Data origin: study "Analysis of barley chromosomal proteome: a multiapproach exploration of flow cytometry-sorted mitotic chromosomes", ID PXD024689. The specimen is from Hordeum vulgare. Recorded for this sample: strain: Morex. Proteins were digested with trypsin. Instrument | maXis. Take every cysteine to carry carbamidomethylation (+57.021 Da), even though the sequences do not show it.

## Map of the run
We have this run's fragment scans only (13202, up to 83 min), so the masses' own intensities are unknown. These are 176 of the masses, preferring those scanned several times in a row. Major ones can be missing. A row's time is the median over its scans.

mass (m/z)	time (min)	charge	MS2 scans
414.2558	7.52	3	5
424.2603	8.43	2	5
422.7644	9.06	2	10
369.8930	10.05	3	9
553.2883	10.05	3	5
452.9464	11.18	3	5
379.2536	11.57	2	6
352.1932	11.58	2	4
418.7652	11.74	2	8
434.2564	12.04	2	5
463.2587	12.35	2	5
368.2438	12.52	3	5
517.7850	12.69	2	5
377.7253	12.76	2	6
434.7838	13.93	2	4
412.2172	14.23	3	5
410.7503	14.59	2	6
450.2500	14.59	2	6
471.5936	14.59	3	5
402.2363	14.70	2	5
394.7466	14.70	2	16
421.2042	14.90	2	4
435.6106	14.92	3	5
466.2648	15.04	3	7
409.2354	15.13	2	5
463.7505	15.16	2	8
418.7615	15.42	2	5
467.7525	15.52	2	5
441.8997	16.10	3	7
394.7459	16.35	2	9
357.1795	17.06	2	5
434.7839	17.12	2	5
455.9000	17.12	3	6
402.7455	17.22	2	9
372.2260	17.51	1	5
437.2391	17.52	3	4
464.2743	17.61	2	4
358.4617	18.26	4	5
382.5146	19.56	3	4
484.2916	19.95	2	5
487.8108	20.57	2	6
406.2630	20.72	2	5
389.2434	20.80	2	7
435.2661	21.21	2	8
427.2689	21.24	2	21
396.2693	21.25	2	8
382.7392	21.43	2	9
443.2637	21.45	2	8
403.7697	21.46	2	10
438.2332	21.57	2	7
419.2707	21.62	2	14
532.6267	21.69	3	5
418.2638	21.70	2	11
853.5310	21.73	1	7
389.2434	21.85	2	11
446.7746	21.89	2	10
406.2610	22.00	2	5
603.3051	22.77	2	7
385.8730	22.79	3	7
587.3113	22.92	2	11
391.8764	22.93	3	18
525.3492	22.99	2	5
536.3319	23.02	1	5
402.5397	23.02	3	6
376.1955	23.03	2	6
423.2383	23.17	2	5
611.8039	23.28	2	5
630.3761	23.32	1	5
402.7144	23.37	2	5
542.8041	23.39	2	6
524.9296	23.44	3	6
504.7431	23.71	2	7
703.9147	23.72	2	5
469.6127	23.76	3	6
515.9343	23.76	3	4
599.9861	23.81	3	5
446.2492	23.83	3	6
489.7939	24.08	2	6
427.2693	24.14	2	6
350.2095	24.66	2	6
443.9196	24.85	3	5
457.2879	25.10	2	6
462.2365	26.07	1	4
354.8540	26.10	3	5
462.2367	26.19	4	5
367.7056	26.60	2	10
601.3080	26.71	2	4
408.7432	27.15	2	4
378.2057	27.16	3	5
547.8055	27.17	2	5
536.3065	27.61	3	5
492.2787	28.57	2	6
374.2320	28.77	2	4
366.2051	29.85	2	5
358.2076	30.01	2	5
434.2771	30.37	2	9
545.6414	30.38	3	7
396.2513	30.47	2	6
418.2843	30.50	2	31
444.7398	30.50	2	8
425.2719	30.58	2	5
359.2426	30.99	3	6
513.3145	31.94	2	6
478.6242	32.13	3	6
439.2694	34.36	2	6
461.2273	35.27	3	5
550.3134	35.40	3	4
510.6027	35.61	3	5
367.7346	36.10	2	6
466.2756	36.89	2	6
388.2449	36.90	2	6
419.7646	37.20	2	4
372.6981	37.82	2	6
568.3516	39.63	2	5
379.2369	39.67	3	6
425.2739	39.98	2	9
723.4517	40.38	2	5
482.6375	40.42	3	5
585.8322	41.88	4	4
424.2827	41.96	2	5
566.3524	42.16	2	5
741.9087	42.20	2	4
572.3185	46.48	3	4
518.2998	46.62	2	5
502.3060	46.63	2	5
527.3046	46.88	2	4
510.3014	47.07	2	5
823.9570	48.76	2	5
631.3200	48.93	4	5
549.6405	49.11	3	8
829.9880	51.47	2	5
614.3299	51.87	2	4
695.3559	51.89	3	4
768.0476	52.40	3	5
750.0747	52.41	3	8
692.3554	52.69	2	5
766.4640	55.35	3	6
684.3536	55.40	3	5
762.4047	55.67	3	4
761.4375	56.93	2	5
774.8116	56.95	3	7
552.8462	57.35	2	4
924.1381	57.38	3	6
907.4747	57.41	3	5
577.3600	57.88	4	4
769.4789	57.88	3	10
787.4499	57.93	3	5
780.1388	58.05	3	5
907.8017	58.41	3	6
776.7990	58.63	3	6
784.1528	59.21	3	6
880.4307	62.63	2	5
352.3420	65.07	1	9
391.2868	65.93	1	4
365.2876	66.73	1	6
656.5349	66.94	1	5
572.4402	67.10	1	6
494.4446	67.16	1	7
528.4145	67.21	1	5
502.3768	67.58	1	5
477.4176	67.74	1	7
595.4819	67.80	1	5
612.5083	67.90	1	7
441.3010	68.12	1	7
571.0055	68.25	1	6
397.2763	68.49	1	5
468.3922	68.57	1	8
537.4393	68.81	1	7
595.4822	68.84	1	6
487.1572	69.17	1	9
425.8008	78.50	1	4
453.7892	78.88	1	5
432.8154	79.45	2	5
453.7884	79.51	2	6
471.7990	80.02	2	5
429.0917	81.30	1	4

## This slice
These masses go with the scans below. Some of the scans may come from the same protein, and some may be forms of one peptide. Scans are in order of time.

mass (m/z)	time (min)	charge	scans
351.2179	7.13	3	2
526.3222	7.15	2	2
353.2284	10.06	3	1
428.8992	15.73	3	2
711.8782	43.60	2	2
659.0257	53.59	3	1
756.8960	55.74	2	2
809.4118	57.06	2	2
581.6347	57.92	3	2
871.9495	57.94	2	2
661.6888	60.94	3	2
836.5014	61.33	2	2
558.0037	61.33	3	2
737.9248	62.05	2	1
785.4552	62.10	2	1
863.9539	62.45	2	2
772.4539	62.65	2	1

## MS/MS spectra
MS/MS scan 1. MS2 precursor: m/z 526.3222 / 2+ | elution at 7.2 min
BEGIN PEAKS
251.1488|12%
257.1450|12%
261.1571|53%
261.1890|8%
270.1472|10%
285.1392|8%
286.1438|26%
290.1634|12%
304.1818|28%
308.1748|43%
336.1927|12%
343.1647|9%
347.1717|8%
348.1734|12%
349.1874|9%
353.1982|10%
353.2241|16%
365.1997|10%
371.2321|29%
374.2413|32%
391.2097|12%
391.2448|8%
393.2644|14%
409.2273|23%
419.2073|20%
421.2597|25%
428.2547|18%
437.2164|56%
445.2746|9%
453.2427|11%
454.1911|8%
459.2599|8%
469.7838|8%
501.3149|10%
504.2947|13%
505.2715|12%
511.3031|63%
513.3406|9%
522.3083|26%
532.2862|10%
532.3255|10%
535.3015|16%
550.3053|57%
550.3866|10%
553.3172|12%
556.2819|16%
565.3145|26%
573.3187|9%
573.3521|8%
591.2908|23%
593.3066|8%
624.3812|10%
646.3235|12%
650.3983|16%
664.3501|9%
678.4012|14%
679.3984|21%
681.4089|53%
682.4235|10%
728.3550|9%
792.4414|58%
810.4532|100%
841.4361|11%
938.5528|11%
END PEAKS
Best match: LKEGIHINK, probability 0.99
Matched peaks: 261.1571 y_2, 304.1818 y_5-NH3(2+), 308.1748 GIH internal, 353.2241 b_3-H2O, 371.2321 b_3, 374.2413 y_3, 421.2597 GIHI internal, 428.2547 b_4, 437.2164 EGIH internal, 469.7838 y_8(2+), 511.3031 y_4, 624.3812 y_5, 678.4012 b_6, 681.4089 y_6, 792.4414 y_7-H2O, 810.4532 y_7, 938.5528 y_8

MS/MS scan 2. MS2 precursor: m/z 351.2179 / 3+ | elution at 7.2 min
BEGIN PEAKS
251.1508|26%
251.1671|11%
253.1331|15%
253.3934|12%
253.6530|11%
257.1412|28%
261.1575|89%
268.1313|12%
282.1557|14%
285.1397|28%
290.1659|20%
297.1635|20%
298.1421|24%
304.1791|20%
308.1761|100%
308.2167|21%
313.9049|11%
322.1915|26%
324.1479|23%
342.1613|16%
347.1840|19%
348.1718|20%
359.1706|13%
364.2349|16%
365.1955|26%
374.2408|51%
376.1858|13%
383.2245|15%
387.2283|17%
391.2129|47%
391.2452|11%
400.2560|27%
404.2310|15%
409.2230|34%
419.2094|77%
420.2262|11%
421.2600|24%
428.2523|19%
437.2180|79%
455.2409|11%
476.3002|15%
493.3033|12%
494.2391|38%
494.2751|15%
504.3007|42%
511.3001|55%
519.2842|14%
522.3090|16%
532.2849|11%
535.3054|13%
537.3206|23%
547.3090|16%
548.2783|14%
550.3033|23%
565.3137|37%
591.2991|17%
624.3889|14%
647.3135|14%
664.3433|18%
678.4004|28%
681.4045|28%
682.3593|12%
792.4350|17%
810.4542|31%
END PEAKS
Same neutral mass as scan 1, in a different charge state and at about the same time. Recurring here: scan 1's b_4, b_6, y_2, y_3, y_4, y_5, y_6 and y_7.
Best match: LKEGIHINK, probability 0.98
Matched peaks: 261.1575 y_2, 304.1791 y_5-NH3(2+), 308.1761 GIH internal, 364.2349 IHI internal, 365.1955 HIN internal, 374.2408 y_3, 400.2560 a_4, 421.2600 GIHI internal, 428.2523 b_4, 437.2180 EGIH internal, 494.2751 y_4-NH3, 511.3001 y_4, 624.3889 y_5, 678.4004 b_6, 681.4045 y_6, 792.4350 y_7-H2O, 810.4542 y_7

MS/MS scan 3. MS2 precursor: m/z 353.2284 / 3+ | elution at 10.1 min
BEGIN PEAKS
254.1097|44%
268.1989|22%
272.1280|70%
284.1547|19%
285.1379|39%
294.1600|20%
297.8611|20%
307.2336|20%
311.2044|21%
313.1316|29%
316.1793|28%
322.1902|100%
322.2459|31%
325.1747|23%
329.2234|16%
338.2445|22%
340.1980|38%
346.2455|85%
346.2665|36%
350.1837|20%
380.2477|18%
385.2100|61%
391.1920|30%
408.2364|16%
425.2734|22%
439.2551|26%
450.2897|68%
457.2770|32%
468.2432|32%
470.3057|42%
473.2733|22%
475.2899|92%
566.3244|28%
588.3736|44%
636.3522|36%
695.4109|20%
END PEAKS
Best match: LKDLLEAKK, probability 0.50
Matched peaks: 329.2234 a_3, 346.2455 y_3, 457.2770 y_4-H2O, 470.3057 b_4, 475.2899 y_4, 588.3736 y_5, 695.4109 b_6-NH3

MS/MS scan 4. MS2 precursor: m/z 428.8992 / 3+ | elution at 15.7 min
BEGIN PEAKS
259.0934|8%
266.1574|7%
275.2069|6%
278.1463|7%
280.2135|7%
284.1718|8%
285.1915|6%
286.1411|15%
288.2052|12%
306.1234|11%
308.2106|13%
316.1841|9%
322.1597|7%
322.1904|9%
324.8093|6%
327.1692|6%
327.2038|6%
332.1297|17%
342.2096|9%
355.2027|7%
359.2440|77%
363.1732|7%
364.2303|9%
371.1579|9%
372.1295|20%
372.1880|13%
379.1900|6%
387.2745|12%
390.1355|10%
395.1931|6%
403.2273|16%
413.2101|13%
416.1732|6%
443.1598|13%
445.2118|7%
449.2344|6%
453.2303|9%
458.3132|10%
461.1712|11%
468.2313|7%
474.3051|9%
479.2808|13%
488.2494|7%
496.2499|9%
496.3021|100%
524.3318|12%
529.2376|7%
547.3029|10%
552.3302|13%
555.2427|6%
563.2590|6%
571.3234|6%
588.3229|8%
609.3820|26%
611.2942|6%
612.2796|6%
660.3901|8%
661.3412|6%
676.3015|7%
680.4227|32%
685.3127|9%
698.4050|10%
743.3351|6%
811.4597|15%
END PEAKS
Best match: SKEEMALHLAR, probability 0.99
Matched peaks: 322.1904 ALH internal, 327.1692 b_3-H2O, 332.1297 EMA internal, 342.2096 y_3-NH3, 359.2440 y_3, 390.1355 EEM internal, 395.1931 b_7(2+), 445.2118 EMAL internal, 453.2303 MALH internal, 461.1712 EEMA internal, 479.2808 y_4-NH3, 496.3021 y_4, 609.3820 y_5, 676.3015 b_6, 680.4227 y_6, 811.4597 y_7

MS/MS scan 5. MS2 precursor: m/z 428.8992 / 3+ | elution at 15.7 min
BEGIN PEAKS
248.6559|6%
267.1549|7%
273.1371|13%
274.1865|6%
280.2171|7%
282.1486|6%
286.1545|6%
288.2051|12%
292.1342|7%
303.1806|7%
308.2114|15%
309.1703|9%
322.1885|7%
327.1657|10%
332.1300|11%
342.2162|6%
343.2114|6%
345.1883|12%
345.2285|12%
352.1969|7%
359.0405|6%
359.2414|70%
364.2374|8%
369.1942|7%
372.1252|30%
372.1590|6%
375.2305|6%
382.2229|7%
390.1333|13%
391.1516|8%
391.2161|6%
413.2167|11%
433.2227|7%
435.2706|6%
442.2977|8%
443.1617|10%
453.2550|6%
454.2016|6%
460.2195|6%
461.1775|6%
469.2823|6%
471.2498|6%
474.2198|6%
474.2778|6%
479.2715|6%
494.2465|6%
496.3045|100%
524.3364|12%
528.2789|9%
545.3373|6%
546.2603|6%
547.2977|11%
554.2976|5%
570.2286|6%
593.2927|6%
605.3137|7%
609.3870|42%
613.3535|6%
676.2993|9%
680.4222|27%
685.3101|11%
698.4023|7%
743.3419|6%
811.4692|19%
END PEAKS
The same precursor as scan 4 and at about the same time. Recurring here: that scan's b_6, y_3, y_4, y_5, y_6 and y_7.
Best match: SKEEMALHLAR, probability 0.99
Matched peaks: 248.6559 y_4(2+), 322.1885 ALH internal, 327.1657 b_3-H2O, 332.1300 EMA internal, 342.2162 y_3-NH3, 359.2414 y_3, 364.2374 LHL internal, 372.1252 EEM-H2O internal, 390.1333 EEM internal, 435.2706 ALHL internal, 474.2198 b_4, 479.2715 y_4-NH3, 496.3045 y_4, 609.3870 y_5, 676.2993 b_6, 680.4222 y_6, 811.4692 y_7

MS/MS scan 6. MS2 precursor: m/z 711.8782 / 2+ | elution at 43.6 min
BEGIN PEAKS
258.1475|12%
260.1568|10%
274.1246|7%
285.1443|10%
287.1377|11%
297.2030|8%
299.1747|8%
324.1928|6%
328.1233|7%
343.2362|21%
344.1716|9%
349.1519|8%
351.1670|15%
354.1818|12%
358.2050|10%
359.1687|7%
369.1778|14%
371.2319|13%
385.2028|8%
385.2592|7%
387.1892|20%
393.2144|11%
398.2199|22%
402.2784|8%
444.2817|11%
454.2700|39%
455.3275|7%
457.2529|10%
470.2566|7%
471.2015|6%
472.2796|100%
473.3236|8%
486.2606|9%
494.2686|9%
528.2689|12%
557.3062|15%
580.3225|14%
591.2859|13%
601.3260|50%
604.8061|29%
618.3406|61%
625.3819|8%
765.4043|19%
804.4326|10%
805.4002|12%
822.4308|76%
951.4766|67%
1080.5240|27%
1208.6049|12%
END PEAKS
Best match: TIKEEGFGSLWR, probability 0.99
Matched peaks: 258.1475 KE internal, 343.2362 b_3, 344.1716 y_2-NH3, 349.1519 GFGS internal, 369.1778 KEE-H2O internal, 371.2319 IKE internal, 387.1892 KEE internal, 444.2817 a_4, 454.2700 b_4-H2O, 457.2529 y_3-NH3, 472.2796 b_4, 601.3260 b_5, 604.8061 y_10(2+), 618.3406 y_5, 765.4043 y_6, 804.4326 y_7-H2O, 805.4002 b_7, 822.4308 y_7, 951.4766 y_8, 1080.5240 y_9, 1208.6049 y_10

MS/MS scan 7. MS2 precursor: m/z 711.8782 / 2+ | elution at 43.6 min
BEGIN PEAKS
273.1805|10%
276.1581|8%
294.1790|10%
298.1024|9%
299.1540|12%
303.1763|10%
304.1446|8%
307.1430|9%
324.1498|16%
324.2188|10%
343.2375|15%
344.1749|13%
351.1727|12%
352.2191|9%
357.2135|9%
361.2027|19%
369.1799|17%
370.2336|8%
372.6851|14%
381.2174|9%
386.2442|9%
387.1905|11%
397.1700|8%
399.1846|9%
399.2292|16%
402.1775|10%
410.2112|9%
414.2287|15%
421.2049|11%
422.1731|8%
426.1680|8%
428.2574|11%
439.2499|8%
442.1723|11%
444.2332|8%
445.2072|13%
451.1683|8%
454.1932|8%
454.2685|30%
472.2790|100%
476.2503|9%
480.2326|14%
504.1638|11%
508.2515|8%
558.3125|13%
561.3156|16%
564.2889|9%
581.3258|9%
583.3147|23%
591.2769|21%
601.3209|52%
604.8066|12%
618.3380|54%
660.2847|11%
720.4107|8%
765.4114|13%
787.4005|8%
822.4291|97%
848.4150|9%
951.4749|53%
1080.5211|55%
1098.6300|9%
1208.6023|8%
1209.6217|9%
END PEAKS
Same precursor as scan 6 and at about the same time. Shared peaks include that scan's b_5, y_5, y_6, y_7, y_8, y_9, y_10 and y_10(2+).
Best match: TIKEEGFGSLWR, probability 0.99
Matched peaks: 343.2375 b_3, 344.1749 y_2-NH3, 361.2027 y_2, 369.1799 KEE-H2O internal, 387.1905 KEE internal, 454.2685 b_4-H2O, 472.2790 b_4, 561.3156 y_4, 583.3147 b_5-H2O, 601.3209 b_5, 604.8066 y_10(2+), 618.3380 y_5, 765.4114 y_6, 787.4005 b_7-H2O, 822.4291 y_7, 951.4749 y_8, 1080.5211 y_9, 1208.6023 y_10

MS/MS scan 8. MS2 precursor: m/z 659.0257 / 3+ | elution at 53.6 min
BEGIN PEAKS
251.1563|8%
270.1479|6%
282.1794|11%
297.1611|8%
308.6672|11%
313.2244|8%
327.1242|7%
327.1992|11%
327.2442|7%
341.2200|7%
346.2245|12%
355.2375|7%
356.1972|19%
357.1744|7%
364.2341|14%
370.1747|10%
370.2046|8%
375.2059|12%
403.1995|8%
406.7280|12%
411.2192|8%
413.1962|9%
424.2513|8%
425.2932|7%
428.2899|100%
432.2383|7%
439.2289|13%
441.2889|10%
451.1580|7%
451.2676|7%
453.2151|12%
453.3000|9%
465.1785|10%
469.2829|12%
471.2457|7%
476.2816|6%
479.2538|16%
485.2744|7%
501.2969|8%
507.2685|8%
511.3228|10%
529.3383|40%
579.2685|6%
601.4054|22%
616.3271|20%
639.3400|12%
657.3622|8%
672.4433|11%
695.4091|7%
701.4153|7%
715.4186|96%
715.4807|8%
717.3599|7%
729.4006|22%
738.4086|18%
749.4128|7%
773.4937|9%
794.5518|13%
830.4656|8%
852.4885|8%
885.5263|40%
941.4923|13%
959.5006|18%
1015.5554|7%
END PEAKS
Best match: HLLHDLTEMGIWTPALK, probability 0.99
Matched peaks: 270.1479 TPA internal, 308.6672 b_5(2+), 313.2244 y_3-H2O, 346.2245 b_3-H2O, 364.2341 b_3, 406.7280 b_7-H2O(2+), 428.2899 y_4, 471.2457 b_8-H2O(2+), 501.2969 b_4, 511.3228 y_5-H2O, 529.3383 y_5, 616.3271 b_5, 715.4186 y_6, 830.4656 b_7, 885.5263 y_8, 941.4923 b_8-H2O, 959.5006 b_8

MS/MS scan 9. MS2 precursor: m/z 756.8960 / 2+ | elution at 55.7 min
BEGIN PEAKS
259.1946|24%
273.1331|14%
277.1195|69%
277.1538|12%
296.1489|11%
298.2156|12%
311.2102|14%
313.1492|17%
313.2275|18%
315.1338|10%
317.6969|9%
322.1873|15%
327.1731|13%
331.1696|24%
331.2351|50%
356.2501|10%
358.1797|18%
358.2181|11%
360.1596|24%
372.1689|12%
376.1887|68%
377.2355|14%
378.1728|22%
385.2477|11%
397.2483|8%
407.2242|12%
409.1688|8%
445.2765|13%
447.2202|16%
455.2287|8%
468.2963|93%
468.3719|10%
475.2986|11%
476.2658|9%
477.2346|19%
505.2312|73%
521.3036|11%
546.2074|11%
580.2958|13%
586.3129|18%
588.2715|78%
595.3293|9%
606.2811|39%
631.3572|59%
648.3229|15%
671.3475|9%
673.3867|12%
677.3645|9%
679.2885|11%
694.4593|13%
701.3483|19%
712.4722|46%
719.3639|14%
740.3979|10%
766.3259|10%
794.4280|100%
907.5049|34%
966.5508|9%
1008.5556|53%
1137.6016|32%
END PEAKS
Best match: DIFETIYYHALK, probability 0.99
Matched peaks: 277.1195 FE internal, 277.1538 IY internal, 313.2275 y_3-H2O, 322.1873 HAL internal, 331.2351 y_3, 358.1797 b_3-H2O, 372.1689 YHA internal, 376.1887 b_3, 468.2963 y_4, 477.2346 a_4, 505.2312 b_4, 588.2715 b_5-H2O, 606.2811 b_5, 631.3572 y_5, 701.3483 b_6-H2O, 719.3639 b_6, 794.4280 y_6, 907.5049 y_7, 1008.5556 y_8, 1137.6016 y_9

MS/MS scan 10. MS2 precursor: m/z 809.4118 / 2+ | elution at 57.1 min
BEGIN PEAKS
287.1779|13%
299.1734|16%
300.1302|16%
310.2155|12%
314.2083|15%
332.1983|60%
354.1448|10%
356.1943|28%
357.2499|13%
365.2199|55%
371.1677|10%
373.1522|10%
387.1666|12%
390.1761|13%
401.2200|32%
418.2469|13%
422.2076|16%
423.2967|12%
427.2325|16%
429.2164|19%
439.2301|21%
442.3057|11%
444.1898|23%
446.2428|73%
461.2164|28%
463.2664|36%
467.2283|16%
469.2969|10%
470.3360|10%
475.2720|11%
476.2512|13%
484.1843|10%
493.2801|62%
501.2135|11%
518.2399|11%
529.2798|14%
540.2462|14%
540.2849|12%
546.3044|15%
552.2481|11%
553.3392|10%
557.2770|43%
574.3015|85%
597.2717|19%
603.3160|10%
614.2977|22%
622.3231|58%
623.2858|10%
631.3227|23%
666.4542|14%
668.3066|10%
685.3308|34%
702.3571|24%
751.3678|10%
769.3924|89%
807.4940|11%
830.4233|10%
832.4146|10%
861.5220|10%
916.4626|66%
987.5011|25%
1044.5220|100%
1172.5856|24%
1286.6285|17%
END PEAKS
Best match: FALNQGAFFEQFAK, probability 0.99
Matched peaks: 299.1734 ALN internal, 300.1302 NQG internal, 332.1983 b_3, 356.1943 LNQ internal, 365.2199 y_3, 371.1677 NQGA internal, 418.2469 a_4, 427.2325 ALNQ internal, 429.2164 b_4-NH3, 446.2428 b_4, 475.2720 y_4-H2O, 476.2512 y_4-NH3, 493.2801 y_4, 546.3044 a_5, 552.2481 FFEQ internal, 557.2770 b_5-NH3, 574.3015 b_5, 614.2977 b_6-NH3, 622.3231 y_5, 631.3227 b_6, 685.3308 b_7-NH3, 702.3571 b_7, 769.3924 y_6, 916.4626 y_7, 987.5011 y_8, 1044.5220 y_9, 1172.5856 y_10, 1286.6285 y_11

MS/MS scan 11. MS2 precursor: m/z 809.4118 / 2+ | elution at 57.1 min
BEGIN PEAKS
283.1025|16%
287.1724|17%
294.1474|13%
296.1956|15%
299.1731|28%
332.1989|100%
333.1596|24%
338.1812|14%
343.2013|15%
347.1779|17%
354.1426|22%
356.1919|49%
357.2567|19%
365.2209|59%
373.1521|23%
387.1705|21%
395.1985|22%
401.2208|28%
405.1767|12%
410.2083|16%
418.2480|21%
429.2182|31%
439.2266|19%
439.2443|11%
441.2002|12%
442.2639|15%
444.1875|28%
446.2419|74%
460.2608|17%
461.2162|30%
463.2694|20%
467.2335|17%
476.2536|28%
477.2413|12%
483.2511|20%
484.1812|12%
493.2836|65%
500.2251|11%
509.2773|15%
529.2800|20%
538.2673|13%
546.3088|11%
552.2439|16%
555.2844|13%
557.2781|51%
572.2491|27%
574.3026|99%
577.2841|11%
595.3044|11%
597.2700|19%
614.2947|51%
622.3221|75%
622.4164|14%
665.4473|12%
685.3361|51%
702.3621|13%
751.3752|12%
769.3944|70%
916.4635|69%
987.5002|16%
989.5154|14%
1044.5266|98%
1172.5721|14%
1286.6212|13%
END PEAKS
Same precursor as scan 10 and at about the same time. Shared peaks include that scan's y_4, y_5, y_6, y_7, y_8, y_9, y_10 and y_11.
Best match: FALNQGAFFEQFAK, probability 0.99
Matched peaks: 299.1731 ALN internal, 332.1989 b_3, 365.2209 y_3, 387.1705 FEQ-H2O internal, 405.1767 FEQ internal, 418.2480 a_4, 429.2182 b_4-NH3, 446.2419 b_4, 476.2536 y_4-NH3, 493.2836 y_4, 546.3088 a_5, 557.2781 b_5-NH3, 574.3026 b_5, 614.2947 b_6-NH3, 622.3221 y_5, 685.3361 b_7-NH3, 702.3621 b_7, 751.3752 y_6-H2O, 769.3944 y_6, 916.4635 y_7, 987.5002 y_8, 1044.5266 y_9, 1172.5721 y_10, 1286.6212 y_11

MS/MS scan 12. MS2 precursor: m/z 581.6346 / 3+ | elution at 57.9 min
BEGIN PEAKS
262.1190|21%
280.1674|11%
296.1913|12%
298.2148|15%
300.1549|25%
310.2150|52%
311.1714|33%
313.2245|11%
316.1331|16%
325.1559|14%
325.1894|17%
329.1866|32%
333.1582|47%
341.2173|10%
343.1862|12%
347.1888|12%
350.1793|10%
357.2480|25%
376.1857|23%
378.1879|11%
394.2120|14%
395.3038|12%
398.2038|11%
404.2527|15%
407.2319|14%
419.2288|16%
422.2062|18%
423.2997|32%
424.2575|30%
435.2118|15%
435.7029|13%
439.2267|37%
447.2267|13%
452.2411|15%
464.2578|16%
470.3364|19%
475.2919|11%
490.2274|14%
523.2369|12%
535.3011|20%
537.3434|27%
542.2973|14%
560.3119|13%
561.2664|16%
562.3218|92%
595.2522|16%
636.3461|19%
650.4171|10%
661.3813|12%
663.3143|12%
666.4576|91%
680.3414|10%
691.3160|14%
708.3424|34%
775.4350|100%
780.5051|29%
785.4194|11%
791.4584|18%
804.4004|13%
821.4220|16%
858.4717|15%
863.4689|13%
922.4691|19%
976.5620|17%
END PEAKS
Best match: NFAIDFLM[Oxidation]GGVSAAVSK, probability 0.99
Matched peaks: 262.1190 b_2, 300.1549 AID internal, 316.1331 b_3-NH3, 333.1582 b_3, 376.1857 IDF internal, 404.2527 y_4, 447.2267 FAID internal, 475.2919 y_5, 561.2664 b_5, 562.3218 y_6, 661.3813 y_7, 680.3414 a_6, 691.3160 b_6-NH3, 708.3424 b_6, 775.4350 y_9, 804.4004 b_7-NH3, 821.4220 b_7, 858.4717 y_10-CH4SO, 922.4691 y_10

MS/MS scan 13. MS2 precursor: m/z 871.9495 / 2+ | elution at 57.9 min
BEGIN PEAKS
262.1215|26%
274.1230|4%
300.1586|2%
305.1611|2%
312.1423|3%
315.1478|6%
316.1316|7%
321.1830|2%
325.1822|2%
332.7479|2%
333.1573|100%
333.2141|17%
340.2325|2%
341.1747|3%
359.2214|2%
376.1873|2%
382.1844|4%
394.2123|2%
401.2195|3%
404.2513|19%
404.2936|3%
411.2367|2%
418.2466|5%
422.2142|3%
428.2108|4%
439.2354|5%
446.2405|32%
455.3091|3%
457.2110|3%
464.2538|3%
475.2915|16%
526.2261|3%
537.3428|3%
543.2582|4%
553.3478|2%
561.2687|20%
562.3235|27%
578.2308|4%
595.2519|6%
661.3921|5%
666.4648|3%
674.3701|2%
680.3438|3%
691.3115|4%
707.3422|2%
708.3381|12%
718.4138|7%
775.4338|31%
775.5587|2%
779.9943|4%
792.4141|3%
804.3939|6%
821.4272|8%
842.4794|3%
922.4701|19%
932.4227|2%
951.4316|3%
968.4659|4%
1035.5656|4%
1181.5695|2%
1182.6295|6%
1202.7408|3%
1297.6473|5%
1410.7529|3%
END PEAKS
The same neutral mass as scan 12, in a different charge state and at about the same time. Recurring here: scan 12's b_6, b_7, y_4, y_5, y_6, y_7, y_9 and y_10.
Best match: NFAIDFLM[Oxidation]GGVSAAVSK, probability 0.99
Matched peaks: 262.1215 b_2, 300.1586 AID internal, 305.1611 a_3, 315.1478 b_3-H2O, 316.1316 b_3-NH3, 333.1573 b_3, 333.2141 y_3, 376.1873 IDF internal, 404.2513 y_4, 418.2466 a_4, 446.2405 b_4, 475.2915 y_5, 543.2582 b_5-H2O, 561.2687 b_5, 562.3235 y_6, 661.3921 y_7, 680.3438 a_6, 691.3115 b_6-NH3, 708.3381 b_6, 718.4138 y_8, 775.4338 y_9, 804.3939 b_7-NH3, 821.4272 b_7, 922.4701 y_10, 951.4316 b_8-NH3, 968.4659 b_8, 1035.5656 y_11, 1181.5695 b_11, 1182.6295 y_12, 1297.6473 y_13, 1410.7529 y_14

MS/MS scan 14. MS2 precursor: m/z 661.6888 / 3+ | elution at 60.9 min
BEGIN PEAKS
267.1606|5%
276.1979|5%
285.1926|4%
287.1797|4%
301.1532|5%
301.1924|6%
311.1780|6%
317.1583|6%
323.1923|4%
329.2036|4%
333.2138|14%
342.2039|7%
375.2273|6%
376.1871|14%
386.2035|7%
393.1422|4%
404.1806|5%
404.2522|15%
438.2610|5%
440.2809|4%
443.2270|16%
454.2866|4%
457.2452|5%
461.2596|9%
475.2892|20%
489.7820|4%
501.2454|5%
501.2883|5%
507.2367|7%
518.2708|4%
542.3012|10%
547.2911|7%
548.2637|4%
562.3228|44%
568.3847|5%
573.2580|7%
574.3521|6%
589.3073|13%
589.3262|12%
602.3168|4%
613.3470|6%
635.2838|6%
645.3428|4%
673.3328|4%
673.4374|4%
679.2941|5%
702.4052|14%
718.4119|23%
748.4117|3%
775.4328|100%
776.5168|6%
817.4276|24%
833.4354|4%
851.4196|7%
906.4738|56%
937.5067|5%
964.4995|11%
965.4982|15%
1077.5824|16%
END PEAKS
Against scan 13, the neutral mass is about 240.16 Da heavier. Recurring here: that scan's y_3, y_4, y_5, y_6, y_8 and y_9.
Best match: GAKNFAIDFLMGGVSAAVSK, probability 0.99
Matched peaks: 301.1532 GGVS internal, 333.2138 y_3, 376.1871 IDF internal, 404.2522 y_4, 475.2892 y_5, 501.2454 b_5-NH3, 518.2708 b_5, 562.3228 y_6, 589.3073 b_6, 702.4052 b_7, 718.4119 y_8, 775.4328 y_9, 817.4276 b_8, 906.4738 y_10, 964.4995 b_9, 1077.5824 b_10

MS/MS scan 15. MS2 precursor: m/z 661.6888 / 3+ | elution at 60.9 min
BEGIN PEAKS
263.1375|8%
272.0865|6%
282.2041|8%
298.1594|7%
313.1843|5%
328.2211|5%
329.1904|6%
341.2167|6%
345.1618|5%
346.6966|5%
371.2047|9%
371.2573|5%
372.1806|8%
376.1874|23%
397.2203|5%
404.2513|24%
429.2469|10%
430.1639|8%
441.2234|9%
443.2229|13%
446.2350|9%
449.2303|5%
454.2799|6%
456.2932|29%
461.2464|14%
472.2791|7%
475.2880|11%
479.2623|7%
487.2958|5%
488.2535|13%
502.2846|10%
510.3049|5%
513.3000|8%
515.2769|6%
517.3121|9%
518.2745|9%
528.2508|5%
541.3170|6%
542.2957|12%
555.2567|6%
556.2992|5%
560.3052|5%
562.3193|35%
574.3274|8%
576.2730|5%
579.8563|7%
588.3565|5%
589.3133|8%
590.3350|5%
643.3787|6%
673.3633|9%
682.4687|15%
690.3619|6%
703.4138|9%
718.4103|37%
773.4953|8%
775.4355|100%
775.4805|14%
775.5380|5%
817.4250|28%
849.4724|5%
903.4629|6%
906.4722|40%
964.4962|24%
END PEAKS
The same precursor as scan 14 and at about the same time. Shared peaks include that scan's b_8, b_9, y_4, y_5, y_6, y_8, y_9 and y_10.
Best match: GAKNFAIDFLMGGVSAAVSK, probability 0.99
Matched peaks: 345.1618 MGGV internal, 371.2047 b_4, 376.1874 IDF internal, 404.2513 y_4, 475.2880 y_5, 518.2745 b_5, 562.3193 y_6, 589.3133 b_6, 643.3787 y_7-H2O, 718.4103 y_8, 775.4355 y_9, 817.4250 b_8, 906.4722 y_10, 964.4962 b_9

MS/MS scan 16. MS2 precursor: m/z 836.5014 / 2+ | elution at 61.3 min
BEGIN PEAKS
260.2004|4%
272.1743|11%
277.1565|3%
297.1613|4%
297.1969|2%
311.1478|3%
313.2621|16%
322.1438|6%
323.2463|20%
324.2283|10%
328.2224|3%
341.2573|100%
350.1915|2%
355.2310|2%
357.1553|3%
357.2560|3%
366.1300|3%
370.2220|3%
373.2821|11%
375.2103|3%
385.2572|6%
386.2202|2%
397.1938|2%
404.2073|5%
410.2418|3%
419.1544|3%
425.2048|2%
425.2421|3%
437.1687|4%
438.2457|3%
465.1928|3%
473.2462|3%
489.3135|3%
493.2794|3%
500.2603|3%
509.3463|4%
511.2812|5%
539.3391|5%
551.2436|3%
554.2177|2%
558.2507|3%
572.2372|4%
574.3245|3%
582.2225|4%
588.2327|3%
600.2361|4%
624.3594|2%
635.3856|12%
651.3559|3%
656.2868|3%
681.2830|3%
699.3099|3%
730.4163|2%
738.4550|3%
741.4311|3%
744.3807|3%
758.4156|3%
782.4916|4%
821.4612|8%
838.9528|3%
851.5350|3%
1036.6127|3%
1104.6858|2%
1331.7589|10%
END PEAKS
Best match: KVIPAQTLWFDILK, probability 0.99
Matched peaks: 260.2004 y_2, 313.2621 a_3, 323.2463 b_3-H2O, 324.2283 b_3-NH3, 341.2573 b_3, 373.2821 y_3, 410.2418 IPAQ internal, 509.3463 b_5, 635.3856 y_5, 738.4550 b_7, 821.4612 y_6, 851.5350 b_8, 1331.7589 y_11

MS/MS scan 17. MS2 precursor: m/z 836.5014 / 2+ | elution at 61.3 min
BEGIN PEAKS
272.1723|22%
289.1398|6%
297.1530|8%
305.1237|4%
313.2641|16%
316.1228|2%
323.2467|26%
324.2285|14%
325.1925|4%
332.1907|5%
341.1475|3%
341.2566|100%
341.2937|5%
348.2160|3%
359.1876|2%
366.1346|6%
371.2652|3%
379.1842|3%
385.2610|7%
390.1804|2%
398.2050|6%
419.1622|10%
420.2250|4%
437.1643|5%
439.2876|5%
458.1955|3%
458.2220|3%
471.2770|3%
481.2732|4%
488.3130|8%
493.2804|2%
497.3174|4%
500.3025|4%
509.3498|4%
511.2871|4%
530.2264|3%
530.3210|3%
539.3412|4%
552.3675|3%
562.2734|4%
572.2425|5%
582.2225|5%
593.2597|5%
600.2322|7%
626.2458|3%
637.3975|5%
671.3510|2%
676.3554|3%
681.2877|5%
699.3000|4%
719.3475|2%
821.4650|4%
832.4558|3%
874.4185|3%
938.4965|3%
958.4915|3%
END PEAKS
The same precursor as scan 16 and at about the same time. The peaks in common include scan 16's b_3, b_5 and y_6.
Best match: KVIPAQTLWFDILK, probability 0.90
Matched peaks: 313.2641 a_3, 323.2467 b_3-H2O, 324.2285 b_3-NH3, 341.2566 b_3, 398.2050 PAQT internal, 488.3130 y_4, 509.3498 b_5, 562.2734 LWFD internal, 821.4650 y_6

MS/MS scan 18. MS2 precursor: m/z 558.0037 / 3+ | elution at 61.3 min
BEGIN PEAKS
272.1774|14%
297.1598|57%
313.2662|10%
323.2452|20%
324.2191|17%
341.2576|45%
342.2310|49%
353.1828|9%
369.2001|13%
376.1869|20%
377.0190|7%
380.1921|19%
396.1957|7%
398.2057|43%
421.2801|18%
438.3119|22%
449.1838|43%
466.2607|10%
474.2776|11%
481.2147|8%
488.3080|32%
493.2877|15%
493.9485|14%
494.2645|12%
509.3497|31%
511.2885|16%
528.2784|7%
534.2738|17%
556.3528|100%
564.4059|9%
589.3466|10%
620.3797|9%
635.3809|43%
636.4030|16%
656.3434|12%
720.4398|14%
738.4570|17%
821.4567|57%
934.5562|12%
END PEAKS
Same neutral mass as scan 16, in a different charge state and at about the same time. Recurring here: that scan's b_3, b_5, b_7, y_5 and y_6.
Best match: KVIPAQTLWFDILK, probability 0.99
Matched peaks: 297.1598 PAQ internal, 313.2662 a_3, 323.2452 b_3-H2O, 341.2576 b_3, 376.1869 FDI internal, 398.2057 PAQT internal, 421.2801 b_4-NH3, 438.3119 b_4, 449.1838 WFD internal, 488.3080 y_4, 509.3497 b_5, 511.2885 PAQTL internal, 620.3797 b_6-NH3, 635.3809 y_5, 720.4398 b_7-H2O, 738.4570 b_7, 821.4567 y_6, 934.5562 y_7

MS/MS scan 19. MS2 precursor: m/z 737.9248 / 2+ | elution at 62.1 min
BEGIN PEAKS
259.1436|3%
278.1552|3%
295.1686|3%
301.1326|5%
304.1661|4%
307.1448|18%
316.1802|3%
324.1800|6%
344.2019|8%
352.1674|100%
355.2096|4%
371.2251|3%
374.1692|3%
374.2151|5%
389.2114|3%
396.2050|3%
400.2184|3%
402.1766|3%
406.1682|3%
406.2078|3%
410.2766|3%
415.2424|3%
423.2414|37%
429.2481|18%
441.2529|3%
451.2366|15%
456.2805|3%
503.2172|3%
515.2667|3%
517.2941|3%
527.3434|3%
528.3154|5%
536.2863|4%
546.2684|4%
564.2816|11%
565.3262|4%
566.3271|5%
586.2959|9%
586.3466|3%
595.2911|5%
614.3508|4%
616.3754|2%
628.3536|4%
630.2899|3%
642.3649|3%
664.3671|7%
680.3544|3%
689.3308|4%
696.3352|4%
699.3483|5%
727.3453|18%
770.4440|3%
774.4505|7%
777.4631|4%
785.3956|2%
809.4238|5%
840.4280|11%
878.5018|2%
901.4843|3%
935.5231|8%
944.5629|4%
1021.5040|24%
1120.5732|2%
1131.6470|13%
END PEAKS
Best match: MVIPVGTIFQELK, probability 0.99
Matched peaks: 344.2019 b_3, 423.2414 b_4-H2O, 441.2529 b_4, 566.3271 y_10(2+), 614.3508 y_11-NH3(2+), 664.3671 y_5, 878.5018 y_7, 935.5231 y_8, 1131.6470 y_10

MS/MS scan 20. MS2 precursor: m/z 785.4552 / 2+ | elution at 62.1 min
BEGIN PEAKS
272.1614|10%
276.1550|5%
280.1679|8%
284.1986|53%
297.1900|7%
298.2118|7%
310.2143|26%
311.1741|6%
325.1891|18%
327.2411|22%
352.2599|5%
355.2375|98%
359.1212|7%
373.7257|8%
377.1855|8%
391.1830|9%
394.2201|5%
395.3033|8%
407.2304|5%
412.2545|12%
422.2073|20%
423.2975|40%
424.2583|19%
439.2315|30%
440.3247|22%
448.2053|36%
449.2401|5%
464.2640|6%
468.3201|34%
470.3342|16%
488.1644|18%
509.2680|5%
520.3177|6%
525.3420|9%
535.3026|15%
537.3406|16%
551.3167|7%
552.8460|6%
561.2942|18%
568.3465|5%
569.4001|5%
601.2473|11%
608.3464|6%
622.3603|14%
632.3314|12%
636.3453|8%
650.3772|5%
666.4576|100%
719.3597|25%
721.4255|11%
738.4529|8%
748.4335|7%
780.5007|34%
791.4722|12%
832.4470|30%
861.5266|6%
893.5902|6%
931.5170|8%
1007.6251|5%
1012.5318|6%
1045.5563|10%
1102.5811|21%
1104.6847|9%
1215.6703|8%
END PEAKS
Best match: GLLALGNVISALGDEK, probability 0.99
Matched peaks: 272.1614 ISA internal, 276.1550 y_2, 284.1986 b_3, 298.2118 LLA internal, 327.2411 a_4, 355.2375 b_4, 391.1830 y_3, 440.3247 a_5, 448.2053 y_4, 468.3201 b_5, 525.3420 b_6, 561.2942 y_5, 622.3603 b_7-NH3, 632.3314 y_6, 719.3597 y_7, 721.4255 b_8-NH3, 738.4529 b_8, 748.4335 y_15-NH3(2+), 832.4470 y_8, 931.5170 y_9, 1045.5563 y_10, 1102.5811 y_11, 1104.6847 b_12-H2O, 1215.6703 y_12

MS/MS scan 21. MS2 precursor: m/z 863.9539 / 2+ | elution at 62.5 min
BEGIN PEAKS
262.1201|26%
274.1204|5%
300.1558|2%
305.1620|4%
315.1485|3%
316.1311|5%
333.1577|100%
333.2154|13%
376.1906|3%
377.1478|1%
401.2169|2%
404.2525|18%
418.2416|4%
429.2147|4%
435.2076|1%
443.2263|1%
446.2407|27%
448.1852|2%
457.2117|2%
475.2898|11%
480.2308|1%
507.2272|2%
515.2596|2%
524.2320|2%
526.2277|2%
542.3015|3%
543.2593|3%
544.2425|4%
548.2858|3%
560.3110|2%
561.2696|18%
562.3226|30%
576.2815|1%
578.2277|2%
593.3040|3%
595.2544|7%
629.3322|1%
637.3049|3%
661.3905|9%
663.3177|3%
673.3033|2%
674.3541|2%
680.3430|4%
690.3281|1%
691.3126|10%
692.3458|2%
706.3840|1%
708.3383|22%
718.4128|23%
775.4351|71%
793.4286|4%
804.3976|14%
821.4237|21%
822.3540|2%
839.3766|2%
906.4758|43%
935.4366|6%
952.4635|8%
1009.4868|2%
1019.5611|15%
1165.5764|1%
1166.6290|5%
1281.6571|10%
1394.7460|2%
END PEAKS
Relative to scan 12, the neutral mass is about 15.99 Da lighter. Recurring here: that scan's b_5, b_6, b_7, y_4, y_5, y_6, y_7 and y_9. Moved by the same mass: that scan's y_10 to 906.4758.
Best match: NFAIDFLMGGVSAAVSK, probability 0.99
Matched peaks: 262.1201 b_2, 300.1558 AID internal, 305.1620 a_3, 315.1485 b_3-H2O, 316.1311 b_3-NH3, 333.1577 b_3, 333.2154 y_3, 376.1906 IDF internal, 404.2525 y_4, 429.2147 b_4-NH3, 446.2407 b_4, 475.2898 y_5, 507.2272 DFLM internal, 543.2593 b_5-H2O, 544.2425 b_5-NH3, 561.2696 b_5, 562.3226 y_6, 661.3905 y_7, 680.3430 a_6, 690.3281 b_6-H2O, 691.3126 b_6-NH3, 708.3383 b_6, 718.4128 y_8, 775.4351 y_9, 793.4286 a_7, 804.3976 b_7-NH3, 821.4237 b_7, 906.4758 y_10, 935.4366 b_8-NH3, 952.4635 b_8, 1009.4868 b_9, 1019.5611 y_11, 1165.5764 b_11, 1166.6290 y_12, 1281.6571 y_13, 1394.7460 y_14

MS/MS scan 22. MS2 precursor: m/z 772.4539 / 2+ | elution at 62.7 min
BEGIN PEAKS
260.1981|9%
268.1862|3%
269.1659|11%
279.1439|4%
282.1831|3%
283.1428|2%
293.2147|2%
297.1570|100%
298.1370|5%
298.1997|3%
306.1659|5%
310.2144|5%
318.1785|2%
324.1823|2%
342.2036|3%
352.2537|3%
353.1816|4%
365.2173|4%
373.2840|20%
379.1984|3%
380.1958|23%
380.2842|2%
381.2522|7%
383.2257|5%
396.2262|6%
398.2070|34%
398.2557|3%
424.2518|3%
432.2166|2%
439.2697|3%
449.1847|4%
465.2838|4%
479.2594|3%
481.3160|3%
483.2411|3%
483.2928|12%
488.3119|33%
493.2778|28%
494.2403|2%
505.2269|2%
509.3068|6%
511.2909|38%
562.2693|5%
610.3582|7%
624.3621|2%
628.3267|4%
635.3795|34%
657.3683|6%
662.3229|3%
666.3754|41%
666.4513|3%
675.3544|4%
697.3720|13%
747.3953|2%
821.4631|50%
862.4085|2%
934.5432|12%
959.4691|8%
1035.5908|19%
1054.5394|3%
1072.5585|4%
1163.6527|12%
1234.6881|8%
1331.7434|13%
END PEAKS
Relative to scan 16, the neutral mass is about 128.10 Da lighter. Recurring here: that scan's y_2, y_3, y_5, y_6 and y_11. Shifted by that mass: that scan's b_5 to 381.2522 (b_4 here), b_7 to 610.3582 (b_6 here).
Best match: VIPAQTLWFDILK, probability 0.99
Matched peaks: 260.1981 y_2, 282.1831 IPA internal, 297.1570 PAQ internal, 310.2144 b_3, 342.2036 DIL internal, 373.2840 y_3, 381.2522 b_4, 398.2070 PAQT internal, 449.1847 WFD internal, 481.3160 a_5, 488.3119 y_4, 509.3068 b_5, 511.2909 PAQTL internal, 562.2693 LWFD internal, 610.3582 b_6, 635.3795 y_5, 657.3683 y_11-H2O(2+), 666.3754 y_11(2+), 697.3720 PAQTLW internal, 821.4631 y_6, 934.5432 y_7, 1035.5908 y_8, 1163.6527 y_9, 1234.6881 y_10, 1331.7434 y_11

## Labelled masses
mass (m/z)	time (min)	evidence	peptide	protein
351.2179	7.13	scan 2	LKEGIHINK	Kinesin motor domain-containing protein (A0A8I6XC31)
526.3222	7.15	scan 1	LKEGIHINK	Kinesin motor domain-containing protein (A0A8I6XC31)
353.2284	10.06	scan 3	LKDLLEAKK (only a guess)	Kinesin motor domain-containing protein (A0A8I6XC31), if the peptide is right
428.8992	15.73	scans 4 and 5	SKEEMALHLAR	Kinesin motor domain-containing protein (A0A8I6XC31)
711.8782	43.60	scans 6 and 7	TIKEEGFGSLWR	ADP/ATP translocase (M0WZI8)
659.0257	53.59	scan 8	HLLHDLTEMGIWTPALK	Ribonucleoside-diphosphate reductase (A0A8I6Z1T7)
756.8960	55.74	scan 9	DIFETIYYHALK	Ribonucleoside-diphosphate reductase (A0A8I6Z1T7)
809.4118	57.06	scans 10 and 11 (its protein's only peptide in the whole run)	FALNQGAFFEQFAK	Peroxidase (F2DP54) (rests on one peptide)
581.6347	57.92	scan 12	NFAIDFLM[Oxidation]GGVSAAVSK	ADP/ATP translocase (M0WZI8)
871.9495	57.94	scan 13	NFAIDFLM[Oxidation]GGVSAAVSK	ADP/ATP translocase (M0WZI8)
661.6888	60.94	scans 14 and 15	GAKNFAIDFLMGGVSAAVSK	ADP/ATP translocase (M0WZI8)
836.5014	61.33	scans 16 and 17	KVIPAQTLWFDILK	Ribonucleoside-diphosphate reductase (A0A8I6Z1T7)
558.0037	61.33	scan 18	KVIPAQTLWFDILK	Ribonucleoside-diphosphate reductase (A0A8I6Z1T7)
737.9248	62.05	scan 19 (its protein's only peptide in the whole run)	MVIPVGTIFQELK	Protein-L-isoaspartate O-methyltransferase (A0A8I6ZA82) (rests on one peptide)
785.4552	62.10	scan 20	GLLALGNVISALGDEK	Kinesin motor domain-containing protein (A0A8I6XC31)
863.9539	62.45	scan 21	NFAIDFLMGGVSAAVSK	ADP/ATP translocase (M0WZI8)
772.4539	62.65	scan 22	VIPAQTLWFDILK	Ribonucleoside-diphosphate reductase (A0A8I6Z1T7)

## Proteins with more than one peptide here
- Scans 1, 2, 4, 5 and 20: 3 peptides of Kinesin motor domain-containing protein (LOC123425674, A0A8I6XC31). These scans cover residues 194-204 and 277-301 of its 1258 residues. Scan 3 may belong here too.
- Scans 6, 7, 12, 13, 14, 15 and 21: 3 peptides of ADP/ATP translocase (LOC123403853, M0WZI8). These scans cover residues 76-95 and 134-145 of its 380 residues.
- Scans 8, 9, 16, 17, 18 and 22: 4 peptides of Ribonucleoside-diphosphate reductase (LOC123407082, A0A8I6Z1T7). These scans cover residues 382-395, 549-560 and 659-675 of its 820 residues.